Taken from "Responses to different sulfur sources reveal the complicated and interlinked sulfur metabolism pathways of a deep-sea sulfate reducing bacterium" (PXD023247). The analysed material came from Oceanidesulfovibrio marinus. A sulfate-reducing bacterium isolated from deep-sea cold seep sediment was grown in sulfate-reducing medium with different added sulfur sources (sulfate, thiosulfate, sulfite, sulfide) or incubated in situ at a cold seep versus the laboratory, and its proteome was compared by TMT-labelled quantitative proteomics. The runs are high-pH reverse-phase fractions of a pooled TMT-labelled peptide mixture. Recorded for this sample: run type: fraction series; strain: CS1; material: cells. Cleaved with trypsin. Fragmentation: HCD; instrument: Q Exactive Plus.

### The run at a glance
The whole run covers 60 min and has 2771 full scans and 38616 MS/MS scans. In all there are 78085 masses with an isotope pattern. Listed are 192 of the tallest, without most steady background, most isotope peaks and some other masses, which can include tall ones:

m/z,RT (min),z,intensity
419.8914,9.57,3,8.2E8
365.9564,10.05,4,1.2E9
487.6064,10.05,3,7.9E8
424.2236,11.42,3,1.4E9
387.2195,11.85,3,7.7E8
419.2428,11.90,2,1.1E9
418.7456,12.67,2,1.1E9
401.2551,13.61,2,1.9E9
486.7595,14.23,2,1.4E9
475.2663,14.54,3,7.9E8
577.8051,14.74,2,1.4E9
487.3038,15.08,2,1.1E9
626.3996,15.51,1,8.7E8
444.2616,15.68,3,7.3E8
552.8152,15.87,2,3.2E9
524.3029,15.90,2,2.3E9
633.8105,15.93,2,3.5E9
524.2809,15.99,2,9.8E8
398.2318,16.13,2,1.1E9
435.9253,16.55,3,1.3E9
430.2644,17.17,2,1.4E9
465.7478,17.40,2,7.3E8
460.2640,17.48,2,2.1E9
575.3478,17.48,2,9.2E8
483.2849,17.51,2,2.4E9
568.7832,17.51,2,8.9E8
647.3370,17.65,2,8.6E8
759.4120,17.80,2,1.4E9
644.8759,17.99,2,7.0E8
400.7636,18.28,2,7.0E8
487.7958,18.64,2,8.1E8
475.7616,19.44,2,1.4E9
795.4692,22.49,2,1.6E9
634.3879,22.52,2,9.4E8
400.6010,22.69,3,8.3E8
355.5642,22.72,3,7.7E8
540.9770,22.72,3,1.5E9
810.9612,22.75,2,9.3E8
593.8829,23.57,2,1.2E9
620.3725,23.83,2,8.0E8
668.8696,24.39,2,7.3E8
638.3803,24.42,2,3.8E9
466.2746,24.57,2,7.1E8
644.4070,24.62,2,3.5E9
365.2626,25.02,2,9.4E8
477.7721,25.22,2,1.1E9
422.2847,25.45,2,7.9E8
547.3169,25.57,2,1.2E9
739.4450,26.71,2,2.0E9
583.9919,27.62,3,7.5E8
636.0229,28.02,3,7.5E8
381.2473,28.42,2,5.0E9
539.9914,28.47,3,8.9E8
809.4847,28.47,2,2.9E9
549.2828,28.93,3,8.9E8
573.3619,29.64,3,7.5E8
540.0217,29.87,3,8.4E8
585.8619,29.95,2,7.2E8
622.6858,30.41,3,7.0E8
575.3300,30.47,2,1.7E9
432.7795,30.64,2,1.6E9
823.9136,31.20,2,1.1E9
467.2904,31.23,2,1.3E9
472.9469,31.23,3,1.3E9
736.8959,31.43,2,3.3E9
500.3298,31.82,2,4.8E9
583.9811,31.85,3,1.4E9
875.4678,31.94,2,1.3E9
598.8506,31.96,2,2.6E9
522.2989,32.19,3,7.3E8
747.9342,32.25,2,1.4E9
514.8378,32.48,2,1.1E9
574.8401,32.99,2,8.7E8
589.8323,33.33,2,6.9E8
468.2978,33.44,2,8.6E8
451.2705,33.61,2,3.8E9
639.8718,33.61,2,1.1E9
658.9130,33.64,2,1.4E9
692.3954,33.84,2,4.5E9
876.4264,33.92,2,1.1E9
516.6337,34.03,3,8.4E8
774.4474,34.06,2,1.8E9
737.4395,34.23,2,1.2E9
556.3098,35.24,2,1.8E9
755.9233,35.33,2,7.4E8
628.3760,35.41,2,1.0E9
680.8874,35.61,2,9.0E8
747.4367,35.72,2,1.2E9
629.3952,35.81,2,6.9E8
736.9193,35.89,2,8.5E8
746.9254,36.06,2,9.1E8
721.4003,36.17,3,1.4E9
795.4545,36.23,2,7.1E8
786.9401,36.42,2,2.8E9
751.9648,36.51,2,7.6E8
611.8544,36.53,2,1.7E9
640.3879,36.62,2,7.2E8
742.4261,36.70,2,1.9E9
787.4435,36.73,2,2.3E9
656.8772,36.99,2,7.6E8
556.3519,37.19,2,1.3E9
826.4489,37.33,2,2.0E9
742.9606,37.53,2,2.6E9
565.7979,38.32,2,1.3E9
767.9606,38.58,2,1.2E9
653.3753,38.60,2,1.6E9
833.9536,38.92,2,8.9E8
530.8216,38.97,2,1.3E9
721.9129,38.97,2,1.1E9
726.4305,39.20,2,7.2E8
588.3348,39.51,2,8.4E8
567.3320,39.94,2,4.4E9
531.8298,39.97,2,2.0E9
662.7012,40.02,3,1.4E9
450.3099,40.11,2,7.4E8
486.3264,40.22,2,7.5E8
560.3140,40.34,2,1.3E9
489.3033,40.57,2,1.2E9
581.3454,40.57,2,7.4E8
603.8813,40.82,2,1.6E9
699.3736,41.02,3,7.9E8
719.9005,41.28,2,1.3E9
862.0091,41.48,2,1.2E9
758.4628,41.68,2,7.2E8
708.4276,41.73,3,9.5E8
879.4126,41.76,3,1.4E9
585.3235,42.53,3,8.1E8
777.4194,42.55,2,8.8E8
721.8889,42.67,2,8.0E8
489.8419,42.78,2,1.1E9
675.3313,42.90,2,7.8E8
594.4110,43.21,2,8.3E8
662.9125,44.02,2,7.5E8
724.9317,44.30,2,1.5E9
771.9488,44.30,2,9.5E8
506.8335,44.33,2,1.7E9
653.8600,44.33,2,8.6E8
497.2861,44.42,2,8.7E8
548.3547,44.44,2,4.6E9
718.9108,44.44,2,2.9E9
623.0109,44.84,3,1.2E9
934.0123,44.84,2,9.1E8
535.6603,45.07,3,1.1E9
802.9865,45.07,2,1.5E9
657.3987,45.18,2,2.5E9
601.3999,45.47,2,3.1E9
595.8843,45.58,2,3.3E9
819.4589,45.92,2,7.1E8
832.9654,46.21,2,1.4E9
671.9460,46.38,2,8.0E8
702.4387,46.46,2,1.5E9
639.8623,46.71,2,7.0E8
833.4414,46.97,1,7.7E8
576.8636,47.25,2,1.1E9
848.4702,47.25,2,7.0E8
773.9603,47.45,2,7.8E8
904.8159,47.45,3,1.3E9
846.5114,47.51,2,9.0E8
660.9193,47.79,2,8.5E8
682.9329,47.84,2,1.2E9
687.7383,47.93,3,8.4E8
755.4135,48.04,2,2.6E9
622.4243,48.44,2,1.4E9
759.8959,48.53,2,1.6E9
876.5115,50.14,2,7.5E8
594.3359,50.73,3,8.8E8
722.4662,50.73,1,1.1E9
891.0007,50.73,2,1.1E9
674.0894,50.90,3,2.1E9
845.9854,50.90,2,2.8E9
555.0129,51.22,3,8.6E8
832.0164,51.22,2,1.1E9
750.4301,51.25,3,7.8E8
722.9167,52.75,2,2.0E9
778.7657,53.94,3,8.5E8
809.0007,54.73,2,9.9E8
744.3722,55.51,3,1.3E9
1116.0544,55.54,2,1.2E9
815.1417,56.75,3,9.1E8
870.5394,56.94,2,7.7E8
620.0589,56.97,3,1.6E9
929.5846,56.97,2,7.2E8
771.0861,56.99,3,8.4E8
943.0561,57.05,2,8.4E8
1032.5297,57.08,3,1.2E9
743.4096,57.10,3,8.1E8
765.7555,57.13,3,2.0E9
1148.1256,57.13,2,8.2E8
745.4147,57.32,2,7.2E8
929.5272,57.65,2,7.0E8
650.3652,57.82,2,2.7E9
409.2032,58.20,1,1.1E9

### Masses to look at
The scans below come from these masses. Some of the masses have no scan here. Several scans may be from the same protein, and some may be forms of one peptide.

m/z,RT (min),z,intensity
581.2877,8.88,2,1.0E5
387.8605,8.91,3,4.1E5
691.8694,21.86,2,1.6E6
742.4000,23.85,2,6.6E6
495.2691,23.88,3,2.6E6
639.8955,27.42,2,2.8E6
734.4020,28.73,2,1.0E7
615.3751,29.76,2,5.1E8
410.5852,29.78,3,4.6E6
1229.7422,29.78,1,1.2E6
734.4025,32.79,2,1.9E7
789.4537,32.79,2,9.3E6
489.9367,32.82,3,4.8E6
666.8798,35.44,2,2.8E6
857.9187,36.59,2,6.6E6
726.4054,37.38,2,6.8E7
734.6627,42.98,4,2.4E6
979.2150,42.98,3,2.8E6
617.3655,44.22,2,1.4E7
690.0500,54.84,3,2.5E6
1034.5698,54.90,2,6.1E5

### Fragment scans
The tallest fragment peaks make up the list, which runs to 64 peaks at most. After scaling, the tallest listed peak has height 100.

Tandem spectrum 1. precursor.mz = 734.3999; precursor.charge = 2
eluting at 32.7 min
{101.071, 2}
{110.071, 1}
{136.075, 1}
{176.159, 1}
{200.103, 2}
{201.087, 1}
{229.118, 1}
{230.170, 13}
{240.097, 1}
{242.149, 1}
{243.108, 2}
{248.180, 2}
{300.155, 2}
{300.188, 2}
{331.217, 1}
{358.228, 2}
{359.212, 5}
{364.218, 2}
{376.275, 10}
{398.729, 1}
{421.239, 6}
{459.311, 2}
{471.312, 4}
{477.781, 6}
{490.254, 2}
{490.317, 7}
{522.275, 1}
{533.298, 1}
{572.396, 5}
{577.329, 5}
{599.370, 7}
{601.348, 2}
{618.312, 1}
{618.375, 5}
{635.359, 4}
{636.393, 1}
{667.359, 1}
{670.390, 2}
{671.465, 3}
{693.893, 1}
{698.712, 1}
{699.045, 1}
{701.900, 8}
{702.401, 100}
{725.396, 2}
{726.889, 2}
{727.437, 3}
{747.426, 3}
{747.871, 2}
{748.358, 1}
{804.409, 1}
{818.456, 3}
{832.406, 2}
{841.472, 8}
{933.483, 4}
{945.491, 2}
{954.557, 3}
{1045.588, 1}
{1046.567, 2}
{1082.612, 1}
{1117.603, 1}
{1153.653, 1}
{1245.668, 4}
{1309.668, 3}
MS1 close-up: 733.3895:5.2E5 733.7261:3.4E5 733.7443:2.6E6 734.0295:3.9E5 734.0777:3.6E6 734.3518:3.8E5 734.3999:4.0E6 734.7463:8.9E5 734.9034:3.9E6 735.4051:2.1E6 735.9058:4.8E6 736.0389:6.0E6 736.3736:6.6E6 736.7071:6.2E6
Best candidate: (+229.16)-EMQDVLM(+15.99)K(+229.16)
Reliability: fairly high, 90%
Source protein: DUF169 domain-containing protein (DQK91_10965, A0A6P1ZIZ5)
Explained peaks: 101.071 = imm(Q) | 230.170 = whole tag | 331.217 = a1 | 359.212 = b1 | 376.275 = y1 | 459.311 = y2-CH4SO | 490.254 = b2 | 572.396 = y3-CH4SO | 618.312 = b3 | 636.393 = y3 | 671.465 = y4-CH4SO | 702.401 = prec-CH4SO^2 | 725.396 = prec-H2O^2 | 804.409 = a5 | 832.406 = b5 | 945.491 = b6 | 1045.588 = y7-CH4SO

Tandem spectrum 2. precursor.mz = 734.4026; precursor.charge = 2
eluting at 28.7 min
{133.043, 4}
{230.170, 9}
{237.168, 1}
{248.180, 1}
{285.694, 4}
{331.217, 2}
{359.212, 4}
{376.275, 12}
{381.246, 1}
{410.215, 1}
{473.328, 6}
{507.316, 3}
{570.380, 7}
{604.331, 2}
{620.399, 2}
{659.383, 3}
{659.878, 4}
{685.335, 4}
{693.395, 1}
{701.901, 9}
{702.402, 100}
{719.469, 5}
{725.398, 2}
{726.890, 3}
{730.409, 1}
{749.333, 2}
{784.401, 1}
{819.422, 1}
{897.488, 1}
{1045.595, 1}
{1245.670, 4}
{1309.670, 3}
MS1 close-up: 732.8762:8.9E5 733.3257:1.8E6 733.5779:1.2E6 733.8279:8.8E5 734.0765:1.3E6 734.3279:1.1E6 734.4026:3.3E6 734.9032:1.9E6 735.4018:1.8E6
Best candidate: (+229.16)-EM(+15.99)QDVLMK(+229.16)
Reliability: high, 99%
Source protein: DUF169 domain-containing protein (DQK91_10965, A0A6P1ZIZ5)
Explained peaks: 230.170 = whole tag | 331.217 = a1 | 359.212 = b1 | 376.275 = y1 | 507.316 = y2 | 620.399 = y3 | 685.335 = b4-CH4SO | 702.402 = prec-CH4SO^2 | 719.469 = y4 | 725.398 = prec-H2O^2 | 749.333 = b4 | 784.401 = b5-CH4SO | 897.488 = b6-CH4SO | 1045.595 = y7-CH4SO
Apparently also in the isolation window: (+229.16)-M(+15.99)QVNTMDC(+57.02)QGC(+57.02)GNC(+57.02)ADIC(+57.02)PPK(+229.16)/4 at m/z 733.33, with 473.328 = y2 | 570.380 = y3 | 604.331 = b3 | 730.409 = y4 | 819.422 = b5

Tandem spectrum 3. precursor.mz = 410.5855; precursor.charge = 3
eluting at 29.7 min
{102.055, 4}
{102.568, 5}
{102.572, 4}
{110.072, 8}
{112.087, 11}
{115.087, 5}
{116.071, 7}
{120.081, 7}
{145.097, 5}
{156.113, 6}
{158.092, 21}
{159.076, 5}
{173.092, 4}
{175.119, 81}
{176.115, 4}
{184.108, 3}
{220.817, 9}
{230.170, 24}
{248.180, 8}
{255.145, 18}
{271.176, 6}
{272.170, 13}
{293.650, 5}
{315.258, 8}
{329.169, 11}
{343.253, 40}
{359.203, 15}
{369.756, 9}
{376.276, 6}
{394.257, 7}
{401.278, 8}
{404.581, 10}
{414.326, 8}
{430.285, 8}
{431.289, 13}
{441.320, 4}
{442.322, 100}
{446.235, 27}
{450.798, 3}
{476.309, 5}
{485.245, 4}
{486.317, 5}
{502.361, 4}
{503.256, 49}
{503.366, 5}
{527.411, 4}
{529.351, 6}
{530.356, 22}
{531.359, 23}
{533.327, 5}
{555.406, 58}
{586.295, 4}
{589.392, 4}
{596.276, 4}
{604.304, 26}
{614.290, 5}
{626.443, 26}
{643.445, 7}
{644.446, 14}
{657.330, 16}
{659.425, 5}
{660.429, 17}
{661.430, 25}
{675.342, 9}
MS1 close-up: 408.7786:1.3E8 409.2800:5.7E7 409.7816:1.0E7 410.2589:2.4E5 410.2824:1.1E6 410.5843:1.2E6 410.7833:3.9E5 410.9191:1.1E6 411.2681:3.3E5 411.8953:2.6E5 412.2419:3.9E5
Best candidate: (+229.16)-LVIATGSSPR
Reliability: high, 99%
Source protein: Pyridine nucleotide-disulfide oxidoreductase (E8L03_12370, A0ABX6NGD9)
Explained peaks: 112.087 = imm(R-NH3) | 145.097 = AT-CO internal | 158.092 = y1-NH3 | 159.076 = TG internal | 173.092 = AT internal | 175.119 = y1 | 230.170 = whole tag | 255.145 = y2-NH3 | 272.170 = y2 | 293.650 = y6-H2O^2 | 315.258 = a1 | 329.169 = y7-H2O^2 | 343.253 = b1 | 359.203 = y3 | 404.581 = prec-H2O^3 | 414.326 = a2 | 442.322 = b2 | 446.235 = y4 | 485.245 = y5-H2O | 503.256 = y5 | 527.411 = a3 | 555.406 = b3 | 586.295 = y6-H2O | 604.304 = y6 | 626.443 = b4 | 657.330 = y7-H2O | 675.342 = y7

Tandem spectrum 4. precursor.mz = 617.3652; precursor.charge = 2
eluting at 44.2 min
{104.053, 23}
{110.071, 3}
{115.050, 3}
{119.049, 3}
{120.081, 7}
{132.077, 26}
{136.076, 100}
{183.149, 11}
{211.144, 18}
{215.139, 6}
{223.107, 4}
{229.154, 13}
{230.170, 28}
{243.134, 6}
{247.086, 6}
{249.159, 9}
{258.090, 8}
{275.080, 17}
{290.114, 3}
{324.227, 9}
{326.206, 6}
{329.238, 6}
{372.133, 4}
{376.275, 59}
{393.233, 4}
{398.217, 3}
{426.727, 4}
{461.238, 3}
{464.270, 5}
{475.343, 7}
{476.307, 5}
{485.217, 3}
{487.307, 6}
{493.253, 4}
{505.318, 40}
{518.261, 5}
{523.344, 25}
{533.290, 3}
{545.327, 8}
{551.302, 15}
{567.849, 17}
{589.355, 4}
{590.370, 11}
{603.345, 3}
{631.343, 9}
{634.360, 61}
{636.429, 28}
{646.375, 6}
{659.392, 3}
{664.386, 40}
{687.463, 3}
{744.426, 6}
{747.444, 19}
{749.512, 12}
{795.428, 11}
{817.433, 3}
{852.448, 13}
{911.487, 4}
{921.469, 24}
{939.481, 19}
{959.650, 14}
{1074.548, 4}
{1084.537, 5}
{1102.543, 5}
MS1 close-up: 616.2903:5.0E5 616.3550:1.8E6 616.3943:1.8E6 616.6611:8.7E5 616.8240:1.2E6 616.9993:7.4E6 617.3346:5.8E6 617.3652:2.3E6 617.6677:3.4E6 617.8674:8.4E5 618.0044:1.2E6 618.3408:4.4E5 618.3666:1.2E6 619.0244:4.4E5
Best candidate: NC(+57.02)PLIIFK(+229.16)
Reliability: high, 99%
Source protein: DUF169 domain-containing protein (DQK91_10965, A0A6P1ZIZ5)
Explained peaks: 120.081 = imm(F) | 230.170 = whole tag | 247.086 = a2 | 275.080 = b2 | 324.227 = PLI internal | 372.133 = b3 | 376.275 = y1 | 485.217 = b4 | 523.344 = y2 | 636.429 = y3 | 749.512 = y4 | 959.650 = y6

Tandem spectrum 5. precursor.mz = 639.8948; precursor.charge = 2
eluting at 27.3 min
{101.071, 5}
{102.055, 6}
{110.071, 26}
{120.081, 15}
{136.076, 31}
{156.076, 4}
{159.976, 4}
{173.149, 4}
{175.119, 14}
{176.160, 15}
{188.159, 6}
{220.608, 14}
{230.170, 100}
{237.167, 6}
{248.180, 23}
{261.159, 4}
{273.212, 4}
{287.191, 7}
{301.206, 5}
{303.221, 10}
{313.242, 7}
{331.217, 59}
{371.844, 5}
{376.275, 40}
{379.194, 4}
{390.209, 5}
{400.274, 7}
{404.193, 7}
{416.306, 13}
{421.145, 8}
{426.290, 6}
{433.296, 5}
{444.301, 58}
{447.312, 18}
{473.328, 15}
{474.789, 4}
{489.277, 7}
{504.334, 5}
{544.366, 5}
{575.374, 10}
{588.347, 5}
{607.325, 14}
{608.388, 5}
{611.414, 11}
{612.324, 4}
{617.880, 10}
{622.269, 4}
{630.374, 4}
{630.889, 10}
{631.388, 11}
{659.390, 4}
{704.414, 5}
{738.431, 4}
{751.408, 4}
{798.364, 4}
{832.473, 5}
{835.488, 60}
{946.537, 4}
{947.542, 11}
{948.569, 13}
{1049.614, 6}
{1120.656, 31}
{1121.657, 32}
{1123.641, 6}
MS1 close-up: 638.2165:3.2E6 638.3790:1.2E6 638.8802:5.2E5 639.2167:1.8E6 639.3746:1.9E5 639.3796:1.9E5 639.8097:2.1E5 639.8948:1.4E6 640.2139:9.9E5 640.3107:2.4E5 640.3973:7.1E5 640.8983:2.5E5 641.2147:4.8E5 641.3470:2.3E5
Best candidate: (+229.16)-TLPYQAK(+229.16)
Reliability: high, 99%
Source protein: Cytochrome c-type protein (DQK91_18510, A0A6P1ZDG1)
Explained peaks: 101.071 = imm(Q) | 136.076 = imm(Y) | 230.170 = whole tag | 303.221 = a1 | 331.217 = b1 | 376.275 = y1 | 416.306 = a2 | 426.290 = b2-H2O | 444.301 = b2 | 447.312 = y2 | 474.789 = y6^2 | 575.374 = y3 | 630.889 = prec-H2O^2 | 631.388 = prec-H2O^2 iso1 | 704.414 = b4 | 738.431 = y4 | 832.473 = b5 | 835.488 = y5 | 948.569 = y6

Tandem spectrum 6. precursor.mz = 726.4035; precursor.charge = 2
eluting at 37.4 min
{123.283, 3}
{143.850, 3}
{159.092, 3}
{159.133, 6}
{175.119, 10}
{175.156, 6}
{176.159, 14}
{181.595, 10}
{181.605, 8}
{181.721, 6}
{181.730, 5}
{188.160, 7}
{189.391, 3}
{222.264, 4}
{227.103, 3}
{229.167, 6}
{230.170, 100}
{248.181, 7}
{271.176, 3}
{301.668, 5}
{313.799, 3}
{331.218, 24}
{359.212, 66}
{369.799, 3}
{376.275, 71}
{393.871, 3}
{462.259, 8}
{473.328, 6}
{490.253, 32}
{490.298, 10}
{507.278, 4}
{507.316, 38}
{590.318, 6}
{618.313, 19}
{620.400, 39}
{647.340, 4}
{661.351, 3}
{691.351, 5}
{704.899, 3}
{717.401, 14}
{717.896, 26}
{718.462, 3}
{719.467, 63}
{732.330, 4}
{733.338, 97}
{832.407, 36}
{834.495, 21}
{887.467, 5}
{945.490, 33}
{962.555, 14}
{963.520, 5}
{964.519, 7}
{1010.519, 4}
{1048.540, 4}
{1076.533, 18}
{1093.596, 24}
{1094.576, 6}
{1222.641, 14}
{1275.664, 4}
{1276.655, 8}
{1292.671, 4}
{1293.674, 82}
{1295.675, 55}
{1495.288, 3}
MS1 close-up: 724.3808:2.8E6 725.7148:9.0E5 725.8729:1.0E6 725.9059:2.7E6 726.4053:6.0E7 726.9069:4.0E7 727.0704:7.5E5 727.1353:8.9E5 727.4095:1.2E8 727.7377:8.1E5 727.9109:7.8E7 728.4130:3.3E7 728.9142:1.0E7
Relative to scan 1, the neutral mass is about 15.99 Da lighter. The peaks in common include scan 1's b1, b2, b3, b5, b6 and y1. Shifted by that mass: scan 1's y3 to 620.400.
Best candidate: (+229.16)-EMQDVLMK(+229.16)
Reliability: high, 99%
Source protein: DUF169 domain-containing protein (DQK91_10965, A0A6P1ZIZ5)
Explained peaks: 230.170 = whole tag | 331.218 = a1 | 359.212 = b1 | 376.275 = y1 | 462.259 = a2 | 490.253 = b2 | 507.316 = y2 | 590.318 = a3 | 618.313 = b3 | 620.400 = y3 | 717.401 = prec-H2O^2 | 717.896 = prec-NH3^2 | 719.467 = y4 | 733.338 = b4 | 832.407 = b5 | 834.495 = y5 | 945.490 = b6 | 962.555 = y6 | 1048.540 = a7 | 1076.533 = b7 | 1093.596 = y7

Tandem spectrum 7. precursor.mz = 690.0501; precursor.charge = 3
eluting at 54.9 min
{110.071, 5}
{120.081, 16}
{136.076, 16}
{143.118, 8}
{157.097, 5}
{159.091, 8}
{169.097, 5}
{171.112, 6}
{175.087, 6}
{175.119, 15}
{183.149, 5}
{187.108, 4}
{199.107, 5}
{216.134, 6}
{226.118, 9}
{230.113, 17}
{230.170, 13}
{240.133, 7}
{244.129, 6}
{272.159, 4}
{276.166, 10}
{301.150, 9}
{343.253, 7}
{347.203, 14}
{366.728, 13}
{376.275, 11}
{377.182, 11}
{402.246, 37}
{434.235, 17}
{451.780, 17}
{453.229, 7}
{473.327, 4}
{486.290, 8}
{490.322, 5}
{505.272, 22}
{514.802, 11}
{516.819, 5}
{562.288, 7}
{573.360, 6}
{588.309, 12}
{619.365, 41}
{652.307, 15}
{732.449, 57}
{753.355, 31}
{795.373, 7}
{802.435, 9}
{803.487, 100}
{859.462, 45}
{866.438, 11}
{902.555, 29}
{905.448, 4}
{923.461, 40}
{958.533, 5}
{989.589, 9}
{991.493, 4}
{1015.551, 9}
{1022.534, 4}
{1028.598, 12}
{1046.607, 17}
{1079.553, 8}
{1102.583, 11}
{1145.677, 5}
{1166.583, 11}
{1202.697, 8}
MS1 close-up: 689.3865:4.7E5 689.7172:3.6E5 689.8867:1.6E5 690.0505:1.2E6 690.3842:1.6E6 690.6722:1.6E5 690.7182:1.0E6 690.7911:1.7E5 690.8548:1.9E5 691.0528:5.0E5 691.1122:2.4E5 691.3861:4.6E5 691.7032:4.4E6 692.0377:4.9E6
Best candidate: (+229.16)-LFEIAVSGVGLTM(+15.99)ASATR
Reliability: high, 99%
Source protein: Pyridine nucleotide-disulfide oxidoreductase (E8L03_12370, A0ABX6NGD9)
Explained peaks: 120.081 = imm(F) | 143.118 = AV-CO internal | 157.097 = GV internal | 169.097 = VS-H2O internal | 171.112 = AV internal | 175.119 = y1 | 187.108 = VS internal | 226.118 = VSG-H2O internal | 230.113 = ASA internal | 230.170 = whole tag | 244.129 = VSG internal | 272.159 = GLT internal | 276.166 = y2 | 301.150 = SGVG internal | 343.253 = b1 | 347.203 = y3 | 377.182 = y7^2 | 434.235 = y4 | 453.229 = y9-H2O^2 | 490.322 = b2 | 505.272 = y5 | 588.309 = y6-CH4SO | 619.365 = b3 | 652.307 = y6 | 732.449 = b4 | 753.355 = y7 | 803.487 = b5 | 859.462 = y9-CH4SO | 866.438 = y8 | 902.555 = b6 | 905.448 = y9-H2O | 923.461 = y9 | 958.533 = y10-CH4SO | 989.589 = b7 | 1015.551 = y11-CH4SO | 1022.534 = y10 | 1028.598 = b8-H2O | 1046.607 = b8 | 1079.553 = y11 | 1102.583 = y12-CH4SO | 1145.677 = b9 | 1166.583 = y12 | 1202.697 = b10

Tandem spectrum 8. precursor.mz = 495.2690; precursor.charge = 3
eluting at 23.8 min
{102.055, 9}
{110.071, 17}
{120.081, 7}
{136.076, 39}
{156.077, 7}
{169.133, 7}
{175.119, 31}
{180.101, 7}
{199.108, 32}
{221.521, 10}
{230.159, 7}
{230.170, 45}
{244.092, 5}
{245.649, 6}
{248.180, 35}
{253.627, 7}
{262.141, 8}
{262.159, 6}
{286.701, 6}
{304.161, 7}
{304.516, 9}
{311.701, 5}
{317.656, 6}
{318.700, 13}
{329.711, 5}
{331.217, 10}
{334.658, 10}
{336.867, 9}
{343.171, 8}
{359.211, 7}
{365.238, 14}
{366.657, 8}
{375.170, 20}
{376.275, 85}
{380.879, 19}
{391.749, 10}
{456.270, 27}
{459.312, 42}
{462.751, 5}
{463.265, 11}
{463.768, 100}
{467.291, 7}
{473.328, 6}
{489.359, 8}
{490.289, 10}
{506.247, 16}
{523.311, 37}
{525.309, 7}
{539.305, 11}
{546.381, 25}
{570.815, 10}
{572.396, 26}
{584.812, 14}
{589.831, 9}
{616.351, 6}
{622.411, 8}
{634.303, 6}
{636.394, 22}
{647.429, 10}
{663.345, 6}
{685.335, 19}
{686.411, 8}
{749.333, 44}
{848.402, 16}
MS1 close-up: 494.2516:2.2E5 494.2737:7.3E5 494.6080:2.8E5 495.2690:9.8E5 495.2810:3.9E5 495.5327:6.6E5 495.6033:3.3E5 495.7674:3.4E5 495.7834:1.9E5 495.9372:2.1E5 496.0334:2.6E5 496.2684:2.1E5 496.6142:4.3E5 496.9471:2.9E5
Compared with scan 2, the neutral mass is about 15.99 Da heavier. Shared peaks include that scan's b1, b4 and y1. Moved by the same mass: scan 2's y2 to 523.311, y3 to 636.394.
Best candidate: (+229.16)-EM(+15.99)QDVLM(+15.99)K(+229.16)
Reliability: high, 99%
Source protein: DUF169 domain-containing protein (DQK91_10965, A0A6P1ZIZ5)
Explained peaks: 102.055 = imm(E) | 230.159 = y2-CH4SO^2 | 230.170 = whole tag | 262.159 = y2^2 | 286.701 = y3-CH4SO^2 | 318.700 = y3^2 | 331.217 = a1 | 359.211 = b1 | 376.275 = y1 | 459.312 = y2-CH4SO | 506.247 = b2 | 523.311 = y2 | 572.396 = y3-CH4SO | 634.303 = b3 | 636.394 = y3 | 685.335 = b4-CH4SO | 749.333 = b4 | 848.402 = b5

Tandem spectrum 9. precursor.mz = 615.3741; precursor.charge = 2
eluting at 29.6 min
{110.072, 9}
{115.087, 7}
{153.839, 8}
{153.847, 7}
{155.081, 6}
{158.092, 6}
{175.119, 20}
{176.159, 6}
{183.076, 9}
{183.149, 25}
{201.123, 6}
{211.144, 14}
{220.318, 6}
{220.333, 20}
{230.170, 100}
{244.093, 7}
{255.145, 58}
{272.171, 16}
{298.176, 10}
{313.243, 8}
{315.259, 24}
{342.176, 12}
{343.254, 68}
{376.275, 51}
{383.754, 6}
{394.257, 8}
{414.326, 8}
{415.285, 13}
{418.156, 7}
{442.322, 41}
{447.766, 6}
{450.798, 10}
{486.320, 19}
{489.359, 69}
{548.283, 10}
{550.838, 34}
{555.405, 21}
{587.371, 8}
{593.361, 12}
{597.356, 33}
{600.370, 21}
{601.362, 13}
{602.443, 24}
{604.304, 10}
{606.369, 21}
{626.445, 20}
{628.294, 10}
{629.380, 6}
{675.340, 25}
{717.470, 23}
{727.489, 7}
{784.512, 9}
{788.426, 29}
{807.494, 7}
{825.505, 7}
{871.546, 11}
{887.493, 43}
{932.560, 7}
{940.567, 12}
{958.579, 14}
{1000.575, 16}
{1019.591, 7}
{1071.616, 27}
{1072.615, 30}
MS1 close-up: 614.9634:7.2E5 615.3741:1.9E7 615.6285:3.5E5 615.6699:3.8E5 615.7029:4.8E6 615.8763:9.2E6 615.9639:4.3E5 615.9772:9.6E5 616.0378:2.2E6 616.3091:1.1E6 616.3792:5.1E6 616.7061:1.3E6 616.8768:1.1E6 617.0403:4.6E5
The same neutral mass as scan 3, in a different charge state and at about the same time. The peaks in common include scan 3's b1, b2, b3, b4, y1, y2, y6 and y7.
Best candidate: (+229.16)-LVIATGSSPR
Reliability: high, 99%
Source protein: Pyridine nucleotide-disulfide oxidoreductase (E8L03_12370, A0ABX6NGD9)
Explained peaks: 158.092 = y1-NH3 | 175.119 = y1 | 230.170 = whole tag | 255.145 = y2-NH3 | 272.171 = y2 | 315.259 = a1 | 342.176 = y3-NH3 | 343.254 = b1 | 414.326 = a2 | 442.322 = b2 | 555.405 = b3 | 604.304 = y6 | 606.369 = prec-H2O^2 | 626.445 = b4 | 675.340 = y7 | 727.489 = b5 | 784.512 = b6 | 788.426 = y8 | 871.546 = b7 | 887.493 = y9 | 940.567 = b8-H2O | 958.579 = b8

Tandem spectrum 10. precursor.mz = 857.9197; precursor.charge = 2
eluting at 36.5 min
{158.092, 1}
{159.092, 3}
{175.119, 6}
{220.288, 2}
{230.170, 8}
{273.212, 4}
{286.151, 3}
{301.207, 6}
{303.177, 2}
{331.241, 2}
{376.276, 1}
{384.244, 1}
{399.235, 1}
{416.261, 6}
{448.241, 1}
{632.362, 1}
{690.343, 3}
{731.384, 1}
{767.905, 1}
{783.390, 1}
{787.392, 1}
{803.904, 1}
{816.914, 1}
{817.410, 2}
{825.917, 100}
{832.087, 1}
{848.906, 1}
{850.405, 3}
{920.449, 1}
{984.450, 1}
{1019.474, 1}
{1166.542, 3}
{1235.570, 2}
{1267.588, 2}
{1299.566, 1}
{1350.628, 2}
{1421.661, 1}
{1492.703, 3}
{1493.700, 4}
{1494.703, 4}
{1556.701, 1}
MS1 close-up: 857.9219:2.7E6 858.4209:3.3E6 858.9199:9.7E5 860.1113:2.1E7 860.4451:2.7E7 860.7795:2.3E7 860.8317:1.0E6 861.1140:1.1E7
Best candidate: (+229.16)-AM(+15.99)TFC(+57.02)QWEIGAR
Reliability: high, 99%
Source protein: DUF169 domain-containing protein (DQK91_10965, A0A6P1ZIZ5)
Explained peaks: 158.092 = y1-NH3 | 159.092 = imm(W) | 175.119 = y1 | 230.170 = whole tag | 273.212 = a1 | 286.151 = y3-NH3 | 301.207 = b1 | 303.177 = y3 | 384.244 = b2-CH4SO | 399.235 = y4-NH3 | 416.261 = y4 | 448.241 = b2 | 632.362 = b4-CH4SO | 731.384 = y6 | 825.917 = prec-CH4SO^2 | 848.906 = prec-H2O^2 | 920.449 = b6-CH4SO | 984.450 = b6 | 1019.474 = y8 | 1166.542 = y9 | 1235.570 = b8-CH4SO | 1267.588 = y10 | 1299.566 = b8 | 1350.628 = y11-CH4SO

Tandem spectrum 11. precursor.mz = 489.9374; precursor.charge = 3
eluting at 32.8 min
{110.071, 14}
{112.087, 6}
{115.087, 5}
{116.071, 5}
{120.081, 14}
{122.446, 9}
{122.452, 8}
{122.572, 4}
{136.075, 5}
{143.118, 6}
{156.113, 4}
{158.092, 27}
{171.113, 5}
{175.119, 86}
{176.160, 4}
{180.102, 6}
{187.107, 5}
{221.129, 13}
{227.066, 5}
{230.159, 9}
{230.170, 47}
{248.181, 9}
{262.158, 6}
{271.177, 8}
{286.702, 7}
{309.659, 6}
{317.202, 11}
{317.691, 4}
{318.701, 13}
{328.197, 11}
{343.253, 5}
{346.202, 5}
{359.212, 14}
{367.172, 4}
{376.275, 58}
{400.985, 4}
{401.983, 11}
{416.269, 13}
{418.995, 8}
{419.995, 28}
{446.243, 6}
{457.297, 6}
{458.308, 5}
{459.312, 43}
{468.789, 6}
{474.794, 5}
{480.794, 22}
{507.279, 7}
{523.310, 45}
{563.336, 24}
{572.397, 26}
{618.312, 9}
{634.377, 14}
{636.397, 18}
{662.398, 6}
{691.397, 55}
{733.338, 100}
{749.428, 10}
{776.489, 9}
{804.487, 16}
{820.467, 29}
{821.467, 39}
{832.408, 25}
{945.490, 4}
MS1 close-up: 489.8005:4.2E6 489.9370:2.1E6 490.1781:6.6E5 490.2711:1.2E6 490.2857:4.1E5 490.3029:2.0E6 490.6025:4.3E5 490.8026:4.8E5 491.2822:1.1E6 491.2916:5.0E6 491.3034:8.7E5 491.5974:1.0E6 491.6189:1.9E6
Same neutral mass as scan 1, at another charge and at about the same time. Recurring here: that scan's b1, b3, b5, b6, y1 and y3.
Best candidate: (+229.16)-EMQDVLM(+15.99)K(+229.16)
Reliability: high, 99%
Source protein: DUF169 domain-containing protein (DQK91_10965, A0A6P1ZIZ5)
Explained peaks: 230.159 = y2-CH4SO^2 | 230.170 = whole tag | 262.158 = y2^2 | 286.702 = y3-CH4SO^2 | 318.701 = y3^2 | 359.212 = b1 | 376.275 = y1 | 459.312 = y2-CH4SO | 523.310 = y2 | 572.397 = y3-CH4SO | 618.312 = b3 | 636.397 = y3 | 733.338 = b4 | 832.408 = b5 | 945.490 = b6

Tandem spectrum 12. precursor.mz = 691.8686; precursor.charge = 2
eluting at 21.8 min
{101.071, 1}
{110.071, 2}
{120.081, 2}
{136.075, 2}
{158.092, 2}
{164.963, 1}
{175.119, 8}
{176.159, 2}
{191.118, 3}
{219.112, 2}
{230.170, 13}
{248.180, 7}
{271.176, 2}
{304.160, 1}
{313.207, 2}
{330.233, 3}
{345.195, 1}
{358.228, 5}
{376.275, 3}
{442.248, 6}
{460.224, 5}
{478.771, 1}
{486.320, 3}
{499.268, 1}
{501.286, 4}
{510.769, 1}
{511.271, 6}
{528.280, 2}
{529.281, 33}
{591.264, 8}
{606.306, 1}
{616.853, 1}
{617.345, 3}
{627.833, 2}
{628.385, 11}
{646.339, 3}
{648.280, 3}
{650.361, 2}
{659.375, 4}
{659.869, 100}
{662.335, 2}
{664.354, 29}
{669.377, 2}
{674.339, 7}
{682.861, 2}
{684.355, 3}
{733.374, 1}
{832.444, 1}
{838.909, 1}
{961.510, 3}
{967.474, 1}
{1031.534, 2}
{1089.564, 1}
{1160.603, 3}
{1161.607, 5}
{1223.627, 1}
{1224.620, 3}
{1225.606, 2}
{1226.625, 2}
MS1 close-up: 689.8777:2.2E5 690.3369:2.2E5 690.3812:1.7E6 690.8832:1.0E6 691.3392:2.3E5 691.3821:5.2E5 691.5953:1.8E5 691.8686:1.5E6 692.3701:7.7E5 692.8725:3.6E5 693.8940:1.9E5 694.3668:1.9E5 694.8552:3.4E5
Best candidate: (+229.16)-QM(+15.99)VEYAQLR
Reliability: fairly high, 90%
Source protein: Cytochrome c-type protein (DQK91_18510, A0A6P1ZDG1)
Explained peaks: 101.071 = imm(Q) | 136.075 = imm(Y) | 158.092 = y1-NH3 | 175.119 = y1 | 230.170 = whole tag | 271.176 = y2-NH3 | 330.233 = a1 | 358.228 = b1 | 650.361 = y5 | 659.869 = prec-CH4SO^2 | 669.377 = b4-CH4SO | 682.861 = prec-H2O^2 | 733.374 = b4 | 832.444 = b5-CH4SO | 961.510 = y8-CH4SO | 967.474 = b6 | 1031.534 = b7-CH4SO

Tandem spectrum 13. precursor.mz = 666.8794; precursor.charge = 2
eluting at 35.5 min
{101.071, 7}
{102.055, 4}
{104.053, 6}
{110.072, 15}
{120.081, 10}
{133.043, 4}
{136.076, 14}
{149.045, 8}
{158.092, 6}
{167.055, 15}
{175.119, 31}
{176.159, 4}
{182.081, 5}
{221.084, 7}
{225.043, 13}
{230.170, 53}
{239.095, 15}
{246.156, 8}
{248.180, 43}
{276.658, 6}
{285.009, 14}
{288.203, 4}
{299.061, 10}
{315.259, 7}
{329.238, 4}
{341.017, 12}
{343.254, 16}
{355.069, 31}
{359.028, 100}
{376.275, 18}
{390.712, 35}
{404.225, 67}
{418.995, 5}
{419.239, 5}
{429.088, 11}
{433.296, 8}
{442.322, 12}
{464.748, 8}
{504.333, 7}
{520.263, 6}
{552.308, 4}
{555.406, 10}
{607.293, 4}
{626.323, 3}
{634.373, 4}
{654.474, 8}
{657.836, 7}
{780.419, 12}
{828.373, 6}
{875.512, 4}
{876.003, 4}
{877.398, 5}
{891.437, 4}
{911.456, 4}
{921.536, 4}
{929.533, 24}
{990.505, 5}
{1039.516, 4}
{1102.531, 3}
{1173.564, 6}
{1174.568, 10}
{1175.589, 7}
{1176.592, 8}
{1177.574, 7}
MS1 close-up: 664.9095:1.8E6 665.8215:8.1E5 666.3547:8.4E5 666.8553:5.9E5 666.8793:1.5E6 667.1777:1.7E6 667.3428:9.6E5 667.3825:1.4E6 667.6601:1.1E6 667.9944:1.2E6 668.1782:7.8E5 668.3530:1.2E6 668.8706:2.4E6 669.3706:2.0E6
Best candidate: (+229.16)-LVLVC(+57.02)N(+0.98)TGAR
Reliability: high, 99%
Source protein: Pyridine nucleotide-disulfide oxidoreductase (E8L03_12370, A0ABX6NGD9)
Explained peaks: 133.043 = imm(C(cam)) | 158.092 = y1-NH3 | 175.119 = y1 | 230.170 = whole tag | 246.156 = y2 | 315.259 = a1 | 343.254 = b1 | 404.225 = y4 | 442.322 = b2 | 555.406 = b3 | 654.474 = b4 | 891.437 = y8 | 929.533 = b6 | 990.505 = y9

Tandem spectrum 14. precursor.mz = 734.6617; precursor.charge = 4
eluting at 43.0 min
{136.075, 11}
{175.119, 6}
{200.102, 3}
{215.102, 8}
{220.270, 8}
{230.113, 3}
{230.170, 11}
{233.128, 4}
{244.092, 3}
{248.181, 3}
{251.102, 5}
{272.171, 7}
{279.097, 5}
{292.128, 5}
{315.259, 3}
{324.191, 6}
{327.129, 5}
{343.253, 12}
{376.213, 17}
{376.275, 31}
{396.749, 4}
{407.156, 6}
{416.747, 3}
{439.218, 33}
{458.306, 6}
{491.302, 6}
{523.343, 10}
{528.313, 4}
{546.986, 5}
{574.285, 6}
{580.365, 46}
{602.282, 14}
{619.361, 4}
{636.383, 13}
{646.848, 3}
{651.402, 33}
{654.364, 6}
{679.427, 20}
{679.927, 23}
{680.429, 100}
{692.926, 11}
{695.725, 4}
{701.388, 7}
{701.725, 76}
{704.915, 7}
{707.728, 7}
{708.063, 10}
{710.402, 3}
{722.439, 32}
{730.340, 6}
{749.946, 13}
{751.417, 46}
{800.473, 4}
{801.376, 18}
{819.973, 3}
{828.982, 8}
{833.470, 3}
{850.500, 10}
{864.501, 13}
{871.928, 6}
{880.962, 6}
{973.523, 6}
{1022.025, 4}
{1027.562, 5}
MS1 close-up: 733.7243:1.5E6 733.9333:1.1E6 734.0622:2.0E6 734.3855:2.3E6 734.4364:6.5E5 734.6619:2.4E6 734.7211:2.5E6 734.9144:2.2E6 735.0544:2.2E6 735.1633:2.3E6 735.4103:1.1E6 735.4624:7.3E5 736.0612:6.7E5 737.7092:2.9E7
Best candidate: (+229.16)-K(+229.16)EVLVEDLNTGAQDTLPYDK(+229.16)
Reliability: high, 99%
Source protein: Pyridine nucleotide-disulfide oxidoreductase (E8L03_12370, A0ABX6NGD9)
Explained peaks: 136.075 = imm(Y) | 230.113 = TGA internal | 230.170 = whole tag | 376.213 = y4^2 | 376.275 = y1 | 491.302 = y2 | 636.383 = b7^2 | 654.364 = y3 | 692.926 = b8^2 | 749.946 = b9^2 | 751.417 = y4 | 800.473 = b10^2 | 819.973 = b11-H2O^2 | 828.982 = b11^2 | 864.501 = y5 | 1027.562 = b15-H2O^2

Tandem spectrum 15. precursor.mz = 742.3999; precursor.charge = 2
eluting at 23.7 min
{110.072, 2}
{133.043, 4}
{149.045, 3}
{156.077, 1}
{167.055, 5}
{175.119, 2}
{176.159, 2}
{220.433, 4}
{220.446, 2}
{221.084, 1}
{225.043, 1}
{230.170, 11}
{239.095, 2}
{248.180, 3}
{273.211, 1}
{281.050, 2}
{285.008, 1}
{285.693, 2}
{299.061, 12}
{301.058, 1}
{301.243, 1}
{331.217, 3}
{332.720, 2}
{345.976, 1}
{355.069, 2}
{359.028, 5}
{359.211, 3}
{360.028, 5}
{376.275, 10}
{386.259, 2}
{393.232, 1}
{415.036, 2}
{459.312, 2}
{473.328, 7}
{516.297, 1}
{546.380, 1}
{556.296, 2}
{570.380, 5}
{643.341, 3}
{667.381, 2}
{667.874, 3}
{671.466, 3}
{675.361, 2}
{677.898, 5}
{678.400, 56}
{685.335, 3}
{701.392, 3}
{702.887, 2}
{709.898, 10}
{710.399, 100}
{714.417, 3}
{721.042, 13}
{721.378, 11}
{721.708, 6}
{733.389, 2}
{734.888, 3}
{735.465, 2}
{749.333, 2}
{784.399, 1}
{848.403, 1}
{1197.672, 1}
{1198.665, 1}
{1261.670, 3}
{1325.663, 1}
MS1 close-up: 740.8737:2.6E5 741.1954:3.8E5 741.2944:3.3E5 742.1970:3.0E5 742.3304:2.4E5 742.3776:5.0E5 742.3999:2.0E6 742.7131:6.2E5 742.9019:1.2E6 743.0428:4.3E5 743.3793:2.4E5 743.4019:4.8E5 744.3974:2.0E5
Same neutral mass as scan 8, in a different charge state and at about the same time. The peaks in common include scan 8's b1, b4, b5 and y1.
Best candidate: (+229.16)-EM(+15.99)QDVLM(+15.99)K(+229.16)
Reliability: fairly high, 90%
Source protein: DUF169 domain-containing protein (DQK91_10965, A0A6P1ZIZ5)
Explained peaks: 230.170 = whole tag | 331.217 = a1 | 359.211 = b1 | 376.275 = y1 | 459.312 = y2-CH4SO | 671.466 = y4-CH4SO | 685.335 = b4-CH4SO | 710.399 = prec-CH4SO^2 | 733.389 = prec-H2O^2 | 735.465 = y4 | 749.333 = b4 | 784.399 = b5-CH4SO | 848.403 = b5

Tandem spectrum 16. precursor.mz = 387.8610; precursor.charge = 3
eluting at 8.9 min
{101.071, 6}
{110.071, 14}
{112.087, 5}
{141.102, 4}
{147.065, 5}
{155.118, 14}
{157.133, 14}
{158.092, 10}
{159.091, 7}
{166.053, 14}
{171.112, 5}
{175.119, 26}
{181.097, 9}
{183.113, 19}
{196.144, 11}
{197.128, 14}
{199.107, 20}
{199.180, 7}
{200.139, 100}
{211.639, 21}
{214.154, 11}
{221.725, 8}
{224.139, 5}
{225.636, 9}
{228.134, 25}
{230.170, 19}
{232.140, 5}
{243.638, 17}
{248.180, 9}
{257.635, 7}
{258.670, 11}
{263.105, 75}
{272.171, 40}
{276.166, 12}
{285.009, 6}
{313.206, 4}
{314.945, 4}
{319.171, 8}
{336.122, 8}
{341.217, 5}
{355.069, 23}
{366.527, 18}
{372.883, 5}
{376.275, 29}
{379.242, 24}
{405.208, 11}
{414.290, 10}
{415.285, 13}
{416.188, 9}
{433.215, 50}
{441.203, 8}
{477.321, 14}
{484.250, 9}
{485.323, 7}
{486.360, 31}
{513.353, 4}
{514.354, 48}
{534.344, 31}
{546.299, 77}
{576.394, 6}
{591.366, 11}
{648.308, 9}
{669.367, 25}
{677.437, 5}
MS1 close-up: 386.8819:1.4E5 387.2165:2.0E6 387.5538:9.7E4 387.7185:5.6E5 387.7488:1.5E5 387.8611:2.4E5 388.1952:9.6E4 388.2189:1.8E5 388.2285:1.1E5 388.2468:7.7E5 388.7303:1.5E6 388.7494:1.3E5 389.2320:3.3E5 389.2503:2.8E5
Best candidate: (+229.16)-M(+15.99)HGWETR
Reliability: fairly high, 90%
Source protein: Glycosyltransferase family 2 protein (E8L03_01835, A0ABX6NAX1)
Explained peaks: 110.071 = imm(H) | 112.087 = imm(R-NH3) | 158.092 = y1-NH3 | 159.091 = imm(W) | 175.119 = y1 | 230.170 = whole tag | 257.635 = b2^2 | 276.166 = y2 | 366.527 = prec-CH4SO^3 | 405.208 = y3 | 648.308 = y5

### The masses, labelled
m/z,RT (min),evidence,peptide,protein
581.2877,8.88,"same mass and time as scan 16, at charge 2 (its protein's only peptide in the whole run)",(+229.16)-M(+15.99)HGWETR,Glycosyltransferase family 2 protein (A0ABX6NAX1) (rests on one peptide)
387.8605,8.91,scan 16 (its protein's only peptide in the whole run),(+229.16)-M(+15.99)HGWETR,Glycosyltransferase family 2 protein (A0ABX6NAX1) (rests on one peptide)
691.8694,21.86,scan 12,(+229.16)-QM(+15.99)VEYAQLR,Cytochrome c-type protein (A0A6P1ZDG1)
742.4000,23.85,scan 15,(+229.16)-EM(+15.99)QDVLM(+15.99)K(+229.16),DUF169 domain-containing protein (A0A6P1ZIZ5)
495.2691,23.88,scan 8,(+229.16)-EM(+15.99)QDVLM(+15.99)K(+229.16),DUF169 domain-containing protein (A0A6P1ZIZ5)
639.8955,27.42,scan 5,(+229.16)-TLPYQAK(+229.16),Cytochrome c-type protein (A0A6P1ZDG1)
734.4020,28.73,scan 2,(+229.16)-EM(+15.99)QDVLMK(+229.16),DUF169 domain-containing protein (A0A6P1ZIZ5)
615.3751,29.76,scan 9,(+229.16)-LVIATGSSPR,Pyridine nucleotide-disulfide oxidoreductase (A0ABX6NGD9)
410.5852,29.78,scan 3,(+229.16)-LVIATGSSPR,Pyridine nucleotide-disulfide oxidoreductase (A0ABX6NGD9)
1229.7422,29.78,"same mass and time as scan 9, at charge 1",(+229.16)-LVIATGSSPR,Pyridine nucleotide-disulfide oxidoreductase (A0ABX6NGD9)
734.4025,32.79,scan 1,(+229.16)-EMQDVLM(+15.99)K(+229.16),DUF169 domain-containing protein (A0A6P1ZIZ5)
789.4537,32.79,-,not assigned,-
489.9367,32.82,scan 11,(+229.16)-EMQDVLM(+15.99)K(+229.16),DUF169 domain-containing protein (A0A6P1ZIZ5)
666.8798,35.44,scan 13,(+229.16)-LVLVC(+57.02)N(+0.98)TGAR,Pyridine nucleotide-disulfide oxidoreductase (A0ABX6NGD9)
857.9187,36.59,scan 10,(+229.16)-AM(+15.99)TFC(+57.02)QWEIGAR,DUF169 domain-containing protein (A0A6P1ZIZ5)
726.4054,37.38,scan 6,(+229.16)-EMQDVLMK(+229.16),DUF169 domain-containing protein (A0A6P1ZIZ5)
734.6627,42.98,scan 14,(+229.16)-K(+229.16)EVLVEDLNTGAQDTLPYDK(+229.16),Pyridine nucleotide-disulfide oxidoreductase (A0ABX6NGD9)
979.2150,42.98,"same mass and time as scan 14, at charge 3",(+229.16)-K(+229.16)EVLVEDLNTGAQDTLPYDK(+229.16),Pyridine nucleotide-disulfide oxidoreductase (A0ABX6NGD9)
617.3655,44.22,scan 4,NC(+57.02)PLIIFK(+229.16),DUF169 domain-containing protein (A0A6P1ZIZ5)
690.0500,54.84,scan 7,(+229.16)-LFEIAVSGVGLTM(+15.99)ASATR,Pyridine nucleotide-disulfide oxidoreductase (A0ABX6NGD9)
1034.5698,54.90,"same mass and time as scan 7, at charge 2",(+229.16)-LFEIAVSGVGLTM(+15.99)ASATR,Pyridine nucleotide-disulfide oxidoreductase (A0ABX6NGD9)

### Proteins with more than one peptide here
- Scans 1, 2, 4, 6, 8, 10, 11 and 15: 3 peptides of DUF169 domain-containing protein (DQK91_10965, A0A6P1ZIZ5). These scans cover residues 5-12, 48-59 and 248-255 of its 258 residues.
- Scans 3, 7, 9, 13 and 14: 4 peptides of Pyridine nucleotide-disulfide oxidoreductase (E8L03_12370, A0ABX6NGD9). These scans cover residues 96-125, 343-360 and 528-537 of its 570 residues.
- Scans 5 and 12: 2 peptides of Cytochrome c-type protein (DQK91_18510, A0A6P1ZDG1). These scans cover residues 170-185 of its 197 residues.